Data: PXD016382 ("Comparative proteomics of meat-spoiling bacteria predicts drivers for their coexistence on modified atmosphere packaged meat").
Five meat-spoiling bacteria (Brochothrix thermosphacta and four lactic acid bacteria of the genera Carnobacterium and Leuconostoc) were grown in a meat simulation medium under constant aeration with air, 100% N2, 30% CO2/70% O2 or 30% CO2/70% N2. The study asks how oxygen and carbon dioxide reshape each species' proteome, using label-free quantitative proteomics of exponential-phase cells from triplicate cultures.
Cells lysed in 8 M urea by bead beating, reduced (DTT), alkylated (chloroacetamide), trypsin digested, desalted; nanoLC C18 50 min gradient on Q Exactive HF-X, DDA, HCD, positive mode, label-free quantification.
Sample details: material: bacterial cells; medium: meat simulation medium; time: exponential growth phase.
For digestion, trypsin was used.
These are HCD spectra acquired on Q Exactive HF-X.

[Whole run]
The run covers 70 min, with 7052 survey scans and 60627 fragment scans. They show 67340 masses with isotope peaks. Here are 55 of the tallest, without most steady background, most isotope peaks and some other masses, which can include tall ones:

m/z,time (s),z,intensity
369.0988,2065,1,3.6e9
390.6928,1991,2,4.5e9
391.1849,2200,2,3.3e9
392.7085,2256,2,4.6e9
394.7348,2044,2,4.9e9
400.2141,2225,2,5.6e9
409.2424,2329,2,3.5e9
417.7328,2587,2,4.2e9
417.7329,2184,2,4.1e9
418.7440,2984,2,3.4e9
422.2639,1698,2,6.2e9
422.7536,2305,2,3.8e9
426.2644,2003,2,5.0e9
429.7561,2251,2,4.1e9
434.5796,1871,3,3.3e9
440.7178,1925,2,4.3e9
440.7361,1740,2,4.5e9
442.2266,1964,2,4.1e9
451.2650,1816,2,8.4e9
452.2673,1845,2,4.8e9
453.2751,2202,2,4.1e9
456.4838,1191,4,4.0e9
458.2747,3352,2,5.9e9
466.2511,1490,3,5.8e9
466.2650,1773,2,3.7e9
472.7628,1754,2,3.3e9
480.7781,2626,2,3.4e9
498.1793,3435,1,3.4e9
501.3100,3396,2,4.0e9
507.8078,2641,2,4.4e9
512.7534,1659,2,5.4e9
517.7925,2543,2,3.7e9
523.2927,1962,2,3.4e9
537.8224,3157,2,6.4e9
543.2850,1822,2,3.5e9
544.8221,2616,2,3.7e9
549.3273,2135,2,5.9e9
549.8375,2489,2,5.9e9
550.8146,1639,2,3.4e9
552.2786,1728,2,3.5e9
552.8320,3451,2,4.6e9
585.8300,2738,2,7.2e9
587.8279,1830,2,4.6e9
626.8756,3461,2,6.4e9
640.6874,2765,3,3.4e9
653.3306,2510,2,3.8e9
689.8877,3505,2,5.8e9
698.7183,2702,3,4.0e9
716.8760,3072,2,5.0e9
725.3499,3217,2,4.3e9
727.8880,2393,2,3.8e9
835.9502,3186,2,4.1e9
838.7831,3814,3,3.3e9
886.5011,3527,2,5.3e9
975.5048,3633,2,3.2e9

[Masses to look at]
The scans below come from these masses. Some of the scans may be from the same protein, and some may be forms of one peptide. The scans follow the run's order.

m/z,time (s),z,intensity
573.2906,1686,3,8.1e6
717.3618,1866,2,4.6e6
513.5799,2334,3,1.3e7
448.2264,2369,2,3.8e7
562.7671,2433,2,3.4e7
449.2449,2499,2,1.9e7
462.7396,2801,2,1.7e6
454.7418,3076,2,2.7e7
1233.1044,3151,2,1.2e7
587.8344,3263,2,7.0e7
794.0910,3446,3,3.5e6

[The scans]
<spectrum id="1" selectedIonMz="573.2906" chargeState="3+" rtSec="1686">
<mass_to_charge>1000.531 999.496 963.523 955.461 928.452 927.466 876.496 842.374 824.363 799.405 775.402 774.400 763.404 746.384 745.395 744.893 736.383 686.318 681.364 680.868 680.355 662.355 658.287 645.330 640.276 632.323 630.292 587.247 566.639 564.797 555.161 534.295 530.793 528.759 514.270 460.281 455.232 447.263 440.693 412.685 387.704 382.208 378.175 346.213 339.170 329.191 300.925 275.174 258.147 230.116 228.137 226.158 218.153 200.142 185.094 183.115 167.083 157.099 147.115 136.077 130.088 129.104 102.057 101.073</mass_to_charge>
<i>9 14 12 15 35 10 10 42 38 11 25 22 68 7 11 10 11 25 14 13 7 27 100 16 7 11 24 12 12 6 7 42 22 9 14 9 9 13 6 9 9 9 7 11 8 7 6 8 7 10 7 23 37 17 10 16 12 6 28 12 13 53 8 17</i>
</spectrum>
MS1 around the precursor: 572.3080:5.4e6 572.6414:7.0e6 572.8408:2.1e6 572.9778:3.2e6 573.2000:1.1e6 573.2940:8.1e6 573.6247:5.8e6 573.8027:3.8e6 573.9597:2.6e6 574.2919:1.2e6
Shortlist:
1. ERDEGAPSITQSTAQK (0.99)
From: Bifunctional glycosyltransferase family 2 protein/CDP-glycerol:glycerophosphate glycerophosphotransferase (KII88_09650, A0AB35G1R0)
Ion assignments: 101.073: Q immonium, 102.057: a1, 129.104: y1-H2O, 130.088: y1-NH3, 147.115: y1, 157.099: internal PS-CO, 167.083: internal PS-H2O, 185.094: internal PS, 230.116: internal TQ, 258.147: y2-NH3, 275.174: y2, 346.213: y3, 378.175: b7^2+, 382.208: y7^2+, 412.685: b8-H2O^2+, 447.263: y4, 528.759: b10^2+, 530.793: y10^2+, 534.295: y5, 587.247: b5, 630.292: a6, 640.276: b6-H2O, 645.330: y6-NH3, 658.287: b6, 662.355: y6, 745.395: y7-H2O, 746.384: y7-NH3, 763.404: y7, 824.363: b8-H2O, 842.374: b8, 876.496: y8, 927.466: a9, 955.461: b9, 963.523: y9
Likely interfering peptide: RIEDGDIEAK/2 at m/z 573.30, with 218.153: y2, 460.281: y4, 514.270: b4, 686.318: b6, 799.405: b7, 928.452: b8

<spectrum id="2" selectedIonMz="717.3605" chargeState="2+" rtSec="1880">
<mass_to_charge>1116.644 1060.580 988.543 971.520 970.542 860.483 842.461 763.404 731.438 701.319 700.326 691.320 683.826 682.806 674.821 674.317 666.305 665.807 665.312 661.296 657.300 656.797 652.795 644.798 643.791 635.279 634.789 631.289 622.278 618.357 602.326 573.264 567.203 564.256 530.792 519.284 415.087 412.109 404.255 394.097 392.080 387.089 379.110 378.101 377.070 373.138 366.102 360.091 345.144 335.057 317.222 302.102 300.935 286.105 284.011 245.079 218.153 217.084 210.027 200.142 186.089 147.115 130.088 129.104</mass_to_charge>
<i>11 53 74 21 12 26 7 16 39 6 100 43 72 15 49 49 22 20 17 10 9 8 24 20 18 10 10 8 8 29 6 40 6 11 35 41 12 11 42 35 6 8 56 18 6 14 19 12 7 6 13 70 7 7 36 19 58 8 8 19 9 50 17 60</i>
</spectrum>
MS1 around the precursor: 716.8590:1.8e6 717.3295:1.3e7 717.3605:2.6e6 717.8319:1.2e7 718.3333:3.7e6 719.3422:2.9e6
Shortlist:
1. DEGAPSITQSTAQK with an M+1 precursor (0.80)
From: Bifunctional glycosyltransferase family 2 protein/CDP-glycerol:glycerophosphate glycerophosphotransferase (KII88_09650, A0AB35G1R0), if the peptide is right
Ion assignments: 129.104: y1-H2O, 130.088: y1-NH3, 147.115: y1, 217.084: a2, 245.079: b2, 302.102: b3, 345.144: a4, 373.138: b4, 530.792: y10^2+, 763.404: y7, 1060.580: y10

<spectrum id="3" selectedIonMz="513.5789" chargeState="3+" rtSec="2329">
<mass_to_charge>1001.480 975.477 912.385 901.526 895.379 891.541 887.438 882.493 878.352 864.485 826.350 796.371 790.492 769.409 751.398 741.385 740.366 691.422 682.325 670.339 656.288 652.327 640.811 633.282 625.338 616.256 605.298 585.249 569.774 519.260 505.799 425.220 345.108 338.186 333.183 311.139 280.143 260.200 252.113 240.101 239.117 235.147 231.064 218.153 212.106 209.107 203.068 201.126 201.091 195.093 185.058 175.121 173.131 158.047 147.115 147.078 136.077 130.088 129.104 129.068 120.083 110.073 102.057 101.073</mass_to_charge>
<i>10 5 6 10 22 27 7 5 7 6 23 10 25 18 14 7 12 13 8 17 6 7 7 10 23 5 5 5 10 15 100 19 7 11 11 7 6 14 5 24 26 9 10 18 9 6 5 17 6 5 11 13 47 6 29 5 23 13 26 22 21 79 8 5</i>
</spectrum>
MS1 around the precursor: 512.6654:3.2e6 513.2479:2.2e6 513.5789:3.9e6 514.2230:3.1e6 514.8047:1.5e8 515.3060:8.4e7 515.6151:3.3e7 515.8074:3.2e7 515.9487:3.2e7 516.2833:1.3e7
Shortlist:
1. EQAAHNFDISSYR with an M+1 precursor (0.99)
From: Bifunctional glycosyltransferase family 2 protein/CDP-glycerol:glycerophosphate glycerophosphotransferase (KII88_09650, A0AB35G1R0)
Ion assignments: 101.073: Q immonium, 102.057: a1, 110.073: H immonium, 120.083: F immonium, 136.077: Y immonium, 175.121: y1, 240.101: b2-H2O, 280.143: internal AAH, 311.139: b3-H2O, 338.186: y2, 425.220: y3, 569.774: y9^2+, 605.298: y10^2+, 625.338: y5, 633.282: b6-H2O, 640.811: y11^2+, 740.366: y6, 887.438: y7, 895.379: b8-H2O, 1001.480: y8

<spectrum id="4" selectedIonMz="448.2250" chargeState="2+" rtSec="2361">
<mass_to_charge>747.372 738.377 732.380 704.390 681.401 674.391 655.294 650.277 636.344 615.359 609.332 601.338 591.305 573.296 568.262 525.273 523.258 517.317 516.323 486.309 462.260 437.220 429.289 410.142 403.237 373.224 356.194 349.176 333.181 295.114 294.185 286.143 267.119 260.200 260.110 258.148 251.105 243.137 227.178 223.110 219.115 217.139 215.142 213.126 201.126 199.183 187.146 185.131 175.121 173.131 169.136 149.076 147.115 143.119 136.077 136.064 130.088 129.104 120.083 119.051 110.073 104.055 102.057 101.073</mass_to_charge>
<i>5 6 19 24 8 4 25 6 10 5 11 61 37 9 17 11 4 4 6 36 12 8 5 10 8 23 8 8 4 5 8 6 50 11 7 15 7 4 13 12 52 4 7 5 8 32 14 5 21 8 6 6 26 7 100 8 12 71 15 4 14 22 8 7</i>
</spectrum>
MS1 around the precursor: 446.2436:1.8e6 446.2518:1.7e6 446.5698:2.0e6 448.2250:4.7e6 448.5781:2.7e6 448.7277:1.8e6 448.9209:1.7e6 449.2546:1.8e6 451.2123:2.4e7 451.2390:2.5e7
Shortlist:
1. YMDLPTR (0.99)
From: Bifunctional glycosyltransferase family 2 protein/CDP-glycerol:glycerophosphate glycerophosphotransferase (KII88_09650, A0AB35G1R0)
Ion assignments: 104.055: M immonium, 136.077: Y immonium, 175.121: y1, 267.119: a2, 295.114: b2, 356.194: y3-NH3, 373.224: y3, 410.142: b3, 486.309: y4, 601.338: y5, 732.380: y6

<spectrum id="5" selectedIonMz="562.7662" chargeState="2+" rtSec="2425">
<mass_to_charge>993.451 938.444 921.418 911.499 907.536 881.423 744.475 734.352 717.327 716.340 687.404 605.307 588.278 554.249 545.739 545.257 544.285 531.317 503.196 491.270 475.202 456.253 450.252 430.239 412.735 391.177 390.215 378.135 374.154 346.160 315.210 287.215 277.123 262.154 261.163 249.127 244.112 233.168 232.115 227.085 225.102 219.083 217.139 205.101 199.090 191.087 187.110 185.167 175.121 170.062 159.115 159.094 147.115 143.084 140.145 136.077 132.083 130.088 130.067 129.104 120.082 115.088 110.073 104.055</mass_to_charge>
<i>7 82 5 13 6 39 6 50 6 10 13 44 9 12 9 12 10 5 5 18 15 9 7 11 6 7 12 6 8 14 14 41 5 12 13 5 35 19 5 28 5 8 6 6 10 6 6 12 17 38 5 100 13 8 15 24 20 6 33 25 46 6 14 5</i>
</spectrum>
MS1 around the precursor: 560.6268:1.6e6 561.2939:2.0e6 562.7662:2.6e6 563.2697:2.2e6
Shortlist:
1. WGFENTQSR (0.99)
From: Bifunctional glycosyltransferase family 2 protein/CDP-glycerol:glycerophosphate glycerophosphotransferase (KII88_09650, A0AB35G1R0)
Ion assignments: 120.082: F immonium, 159.094: W immonium, 175.121: y1, 205.101: internal GF, 244.112: b2, 249.127: internal FE-CO, 262.154: y2, 277.123: internal FE, 390.215: y3, 554.249: prec-NH3^2+, 588.278: y5-NH3, 605.307: y5, 716.340: y6-H2O, 717.327: y6-NH3, 734.352: y6, 881.423: y7, 921.418: y8-NH3, 938.444: y8

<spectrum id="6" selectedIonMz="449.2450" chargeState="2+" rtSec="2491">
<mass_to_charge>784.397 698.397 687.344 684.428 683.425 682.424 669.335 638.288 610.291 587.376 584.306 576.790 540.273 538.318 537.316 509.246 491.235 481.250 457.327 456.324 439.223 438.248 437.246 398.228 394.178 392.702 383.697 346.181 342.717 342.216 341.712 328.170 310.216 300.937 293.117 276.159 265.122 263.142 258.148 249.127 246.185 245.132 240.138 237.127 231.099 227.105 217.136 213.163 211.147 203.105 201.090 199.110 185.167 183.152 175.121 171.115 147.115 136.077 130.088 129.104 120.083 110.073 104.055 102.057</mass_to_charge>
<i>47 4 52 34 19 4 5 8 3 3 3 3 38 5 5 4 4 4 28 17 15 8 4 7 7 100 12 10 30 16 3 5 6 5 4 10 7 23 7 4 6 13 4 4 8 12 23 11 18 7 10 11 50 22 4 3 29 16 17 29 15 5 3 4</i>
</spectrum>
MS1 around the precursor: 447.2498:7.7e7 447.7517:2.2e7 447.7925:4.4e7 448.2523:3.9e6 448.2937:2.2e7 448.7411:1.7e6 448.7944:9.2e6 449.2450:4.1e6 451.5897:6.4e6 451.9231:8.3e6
Shortlist:
1. LPFTYEK (0.99)
From: Bifunctional glycosyltransferase family 2 protein/CDP-glycerol:glycerophosphate glycerophosphotransferase (KII88_09650, A0AB35G1R0)
Ion assignments: 102.057: E immonium, 120.083: F immonium, 129.104: y1-H2O, 130.088: y1-NH3, 136.077: Y immonium, 147.115: y1, 183.152: a2, 211.147: b2, 217.136: internal PF-CO, 237.127: internal TY-CO, 245.132: internal PF, 249.127: internal FT, 258.148: y2-H2O, 265.122: internal TY, 276.159: y2, 293.117: internal YE, 328.170: internal PFT-H2O, 346.181: internal PFT, 383.697: y6-H2O^2+, 392.702: y6^2+, 439.223: y3, 509.246: internal PFTY, 540.273: y4, 638.288: internal PFTYE, 669.335: y5-H2O, 687.344: y5, 784.397: y6

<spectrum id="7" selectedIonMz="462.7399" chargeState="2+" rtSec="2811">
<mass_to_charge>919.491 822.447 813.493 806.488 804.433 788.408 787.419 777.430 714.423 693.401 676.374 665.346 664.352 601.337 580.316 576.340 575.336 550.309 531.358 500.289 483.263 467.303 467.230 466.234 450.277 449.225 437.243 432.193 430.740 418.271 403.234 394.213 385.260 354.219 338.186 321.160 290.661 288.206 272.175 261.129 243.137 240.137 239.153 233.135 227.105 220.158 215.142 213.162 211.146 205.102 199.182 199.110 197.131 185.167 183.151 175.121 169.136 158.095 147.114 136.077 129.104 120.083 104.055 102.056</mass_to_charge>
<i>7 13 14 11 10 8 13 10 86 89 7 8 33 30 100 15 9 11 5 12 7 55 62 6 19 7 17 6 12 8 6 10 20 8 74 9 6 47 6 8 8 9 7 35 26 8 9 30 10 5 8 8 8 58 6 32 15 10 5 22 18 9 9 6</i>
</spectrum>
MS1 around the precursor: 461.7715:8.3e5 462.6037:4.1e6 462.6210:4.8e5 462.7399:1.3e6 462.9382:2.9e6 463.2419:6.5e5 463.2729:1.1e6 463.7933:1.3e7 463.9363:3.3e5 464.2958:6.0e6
Shortlist:
1. M(ox)LNFDLR (0.99)
From: Bifunctional glycosyltransferase family 2 protein/CDP-glycerol:glycerophosphate glycerophosphotransferase (KII88_09650, A0AB35G1R0)
Ion assignments: 104.055: M immonium, 120.083: F immonium, 158.095: y1-NH3, 175.121: y1, 197.131: b2-CH4SO, 233.135: a2, 261.129: b2, 288.206: y2, 403.234: y3, 430.740: prec-CH4SO^2+, 550.309: y4, 664.352: y5, 777.430: y6
Likely interfering peptide: KQPLPEILEYR/3 at m/z 462.60, with 338.186: y2, 354.219: b3, 467.230: y3, 467.303: b4, 580.316: y4, 693.401: b6, 806.488: b7, 822.447: y6

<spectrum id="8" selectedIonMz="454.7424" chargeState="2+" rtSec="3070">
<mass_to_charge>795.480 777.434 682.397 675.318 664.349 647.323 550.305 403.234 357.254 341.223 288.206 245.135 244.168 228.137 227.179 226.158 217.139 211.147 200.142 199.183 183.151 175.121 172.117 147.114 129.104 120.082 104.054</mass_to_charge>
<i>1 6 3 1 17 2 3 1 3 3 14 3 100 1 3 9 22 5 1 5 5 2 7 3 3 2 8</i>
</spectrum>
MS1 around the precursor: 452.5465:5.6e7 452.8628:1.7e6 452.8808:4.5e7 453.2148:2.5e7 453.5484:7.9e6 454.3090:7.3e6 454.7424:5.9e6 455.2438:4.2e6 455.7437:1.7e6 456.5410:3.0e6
Compared with scan 7, the neutral mass is about 16.00 Da lighter. Shared peaks include scan 7's y1, y2, y3, y4, y5 and y6. Moved by the same mass: scan 7's b2 to 245.135.
Shortlist:
1. MLNFDLR (0.99)
From: Bifunctional glycosyltransferase family 2 protein/CDP-glycerol:glycerophosphate glycerophosphotransferase (KII88_09650, A0AB35G1R0)
Ion assignments: 104.054: M immonium, 120.082: F immonium, 175.121: y1, 217.139: a2, 245.135: b2, 288.206: y2, 403.234: y3, 550.305: y4, 647.323: y5-NH3, 664.349: y5, 777.434: y6

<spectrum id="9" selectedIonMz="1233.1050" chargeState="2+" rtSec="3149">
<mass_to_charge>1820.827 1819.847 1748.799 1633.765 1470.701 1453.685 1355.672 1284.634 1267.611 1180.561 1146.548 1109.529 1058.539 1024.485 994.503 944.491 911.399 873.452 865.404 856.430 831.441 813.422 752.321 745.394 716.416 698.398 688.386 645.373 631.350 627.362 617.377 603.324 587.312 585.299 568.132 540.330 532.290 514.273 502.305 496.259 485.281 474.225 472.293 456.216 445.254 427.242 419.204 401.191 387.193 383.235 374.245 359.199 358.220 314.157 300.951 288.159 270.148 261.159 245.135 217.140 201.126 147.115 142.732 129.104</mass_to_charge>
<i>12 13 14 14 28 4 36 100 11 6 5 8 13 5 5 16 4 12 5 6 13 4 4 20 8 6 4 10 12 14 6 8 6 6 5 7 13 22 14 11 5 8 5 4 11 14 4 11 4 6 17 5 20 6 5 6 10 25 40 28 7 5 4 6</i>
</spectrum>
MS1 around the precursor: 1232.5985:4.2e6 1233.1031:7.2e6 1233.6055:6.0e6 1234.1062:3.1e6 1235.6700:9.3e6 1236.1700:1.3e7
Shortlist:
1. MILSSLADYDAPENAQNEQLNK with an M+1 precursor (0.99)
From: Bifunctional glycosyltransferase family 2 protein/CDP-glycerol:glycerophosphate glycerophosphotransferase (KII88_09650, A0AB35G1R0)
Ion assignments: 129.104: y1-H2O, 147.115: y1, 201.126: internal LS, 217.140: a2, 245.135: b2, 261.159: y2, 270.148: internal LSS-H2O, 288.159: internal LSS, 358.220: b3, 359.199: internal SSLA, 374.245: y3, 387.193: internal SLAD, 427.242: b4-H2O, 445.254: b4, 485.281: y4-NH3, 502.305: y4, 514.273: b5-H2O, 532.290: b5, 617.377: a6, 627.362: b6-H2O, 631.350: y5, 645.373: b6, 698.398: b7-H2O, 716.416: b7, 745.394: y6, 813.422: b8-H2O, 831.441: b8, 856.430: y7-NH3, 873.452: y7, 944.491: y8, 994.503: b9, 1058.539: y9, 1109.529: b10, 1180.561: b11, 1267.611: y11-NH3, 1284.634: y11, 1355.672: y12, 1453.685: y13-NH3, 1470.701: y13, 1633.765: y14, 1748.799: y15, 1819.847: y16

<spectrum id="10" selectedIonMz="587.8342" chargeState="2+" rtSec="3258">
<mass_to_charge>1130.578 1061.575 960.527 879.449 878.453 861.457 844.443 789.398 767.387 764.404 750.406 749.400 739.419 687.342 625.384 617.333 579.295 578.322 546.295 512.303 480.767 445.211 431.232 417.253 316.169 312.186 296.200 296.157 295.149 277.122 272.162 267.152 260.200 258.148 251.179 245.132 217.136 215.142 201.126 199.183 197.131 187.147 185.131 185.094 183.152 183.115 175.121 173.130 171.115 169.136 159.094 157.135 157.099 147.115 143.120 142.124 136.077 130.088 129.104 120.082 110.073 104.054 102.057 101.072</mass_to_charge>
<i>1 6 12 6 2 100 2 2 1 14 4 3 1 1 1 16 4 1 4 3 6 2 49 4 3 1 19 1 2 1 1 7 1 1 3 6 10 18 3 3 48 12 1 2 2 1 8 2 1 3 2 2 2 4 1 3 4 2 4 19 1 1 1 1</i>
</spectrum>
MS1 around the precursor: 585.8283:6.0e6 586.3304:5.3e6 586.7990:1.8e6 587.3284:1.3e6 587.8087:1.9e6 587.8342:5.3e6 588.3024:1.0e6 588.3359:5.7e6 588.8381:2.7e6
Shortlist:
1. ITVPFAELER (0.99)
From: Bifunctional glycosyltransferase family 2 protein/CDP-glycerol:glycerophosphate glycerophosphotransferase (KII88_09650, A0AB35G1R0)
Ion assignments: 102.057: E immonium, 120.082: F immonium, 173.130: internal TV-CO, 175.121: y1, 183.115: internal TV-H2O, 187.147: a2, 197.131: b2-H2O, 201.126: internal TV, 215.142: b2, 217.136: internal PF-CO, 245.132: internal PF, 296.200: b3-H2O, 316.169: internal PFA, 417.253: y3, 431.232: y7^2+, 445.211: internal PFAE, 480.767: y8^2+, 546.295: y4, 617.333: y5, 687.342: internal PFAELE, 764.404: y6, 861.457: y7, 960.527: y8, 1061.575: y9

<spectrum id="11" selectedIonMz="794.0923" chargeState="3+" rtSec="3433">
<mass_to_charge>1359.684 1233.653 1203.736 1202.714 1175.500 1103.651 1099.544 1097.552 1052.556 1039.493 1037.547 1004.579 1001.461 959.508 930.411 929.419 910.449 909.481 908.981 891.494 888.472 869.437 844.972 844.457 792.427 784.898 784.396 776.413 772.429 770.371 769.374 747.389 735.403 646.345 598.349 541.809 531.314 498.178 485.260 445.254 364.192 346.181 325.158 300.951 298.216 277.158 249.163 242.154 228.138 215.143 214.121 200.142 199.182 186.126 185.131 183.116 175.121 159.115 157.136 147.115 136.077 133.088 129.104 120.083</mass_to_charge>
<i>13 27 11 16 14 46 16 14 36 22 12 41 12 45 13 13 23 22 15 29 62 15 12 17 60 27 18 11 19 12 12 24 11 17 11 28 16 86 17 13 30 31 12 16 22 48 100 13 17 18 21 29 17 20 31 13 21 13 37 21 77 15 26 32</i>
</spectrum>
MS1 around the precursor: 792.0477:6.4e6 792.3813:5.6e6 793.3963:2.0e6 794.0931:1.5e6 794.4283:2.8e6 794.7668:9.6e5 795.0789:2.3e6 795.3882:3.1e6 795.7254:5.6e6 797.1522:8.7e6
Shortlist:
1. LYSVTEENNQVVLVGHLFYR (0.99)
From: Bifunctional glycosyltransferase family 2 protein/CDP-glycerol:glycerophosphate glycerophosphotransferase (KII88_09650, A0AB35G1R0)
Ion assignments: 120.083: F immonium, 136.077: Y immonium, 175.121: y1, 200.142: internal QV-CO, 228.138: internal QV, 249.163: a2, 277.158: b2, 346.181: b3-H2O, 364.192: b3, 445.254: b4-H2O, 485.260: y3, 598.349: y4, 735.403: y5, 792.427: y6, 844.457: y14^2+, 891.494: y7, 908.981: y15^2+, 909.481: y15^2+ 13C, 959.508: y16^2+, 1004.579: y8, 1052.556: y18^2+, 1103.651: y9, 1202.714: y10

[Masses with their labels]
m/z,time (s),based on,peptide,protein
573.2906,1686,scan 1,ERDEGAPSITQSTAQK,Bifunctional glycosyltransferase family 2 protein/CDP-glycerol:glycerophosphate glycerophosphotransferase (A0AB35G1R0)
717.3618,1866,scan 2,DEGAPSITQSTAQK with an M+1 precursor (uncertain),"Bifunctional glycosyltransferase family 2 protein/CDP-glycerol:glycerophosphate glycerophosphotransferase (A0AB35G1R0), if the peptide is right"
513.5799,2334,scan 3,EQAAHNFDISSYR with an M+1 precursor,Bifunctional glycosyltransferase family 2 protein/CDP-glycerol:glycerophosphate glycerophosphotransferase (A0AB35G1R0)
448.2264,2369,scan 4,YMDLPTR,Bifunctional glycosyltransferase family 2 protein/CDP-glycerol:glycerophosphate glycerophosphotransferase (A0AB35G1R0)
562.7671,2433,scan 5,WGFENTQSR,Bifunctional glycosyltransferase family 2 protein/CDP-glycerol:glycerophosphate glycerophosphotransferase (A0AB35G1R0)
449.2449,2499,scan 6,LPFTYEK,Bifunctional glycosyltransferase family 2 protein/CDP-glycerol:glycerophosphate glycerophosphotransferase (A0AB35G1R0)
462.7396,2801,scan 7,M(ox)LNFDLR,Bifunctional glycosyltransferase family 2 protein/CDP-glycerol:glycerophosphate glycerophosphotransferase (A0AB35G1R0)
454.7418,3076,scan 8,MLNFDLR,Bifunctional glycosyltransferase family 2 protein/CDP-glycerol:glycerophosphate glycerophosphotransferase (A0AB35G1R0)
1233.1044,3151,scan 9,MILSSLADYDAPENAQNEQLNK with an M+1 precursor,Bifunctional glycosyltransferase family 2 protein/CDP-glycerol:glycerophosphate glycerophosphotransferase (A0AB35G1R0)
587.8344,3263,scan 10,ITVPFAELER,Bifunctional glycosyltransferase family 2 protein/CDP-glycerol:glycerophosphate glycerophosphotransferase (A0AB35G1R0)
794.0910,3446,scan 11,LYSVTEENNQVVLVGHLFYR,Bifunctional glycosyltransferase family 2 protein/CDP-glycerol:glycerophosphate glycerophosphotransferase (A0AB35G1R0)

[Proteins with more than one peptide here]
- Scans 1, 3, 4, 5, 6, 7, 8, 9, 10 and 11: 9 peptides of Bifunctional glycosyltransferase family 2 protein/CDP-glycerol:glycerophosphate glycerophosphotransferase (KII88_09650, A0AB35G1R0). These scans cover residues 236-251, 263-298, 396-422, 459-467 and 469-491 of its 1184 residues. Scan 2 may belong here too.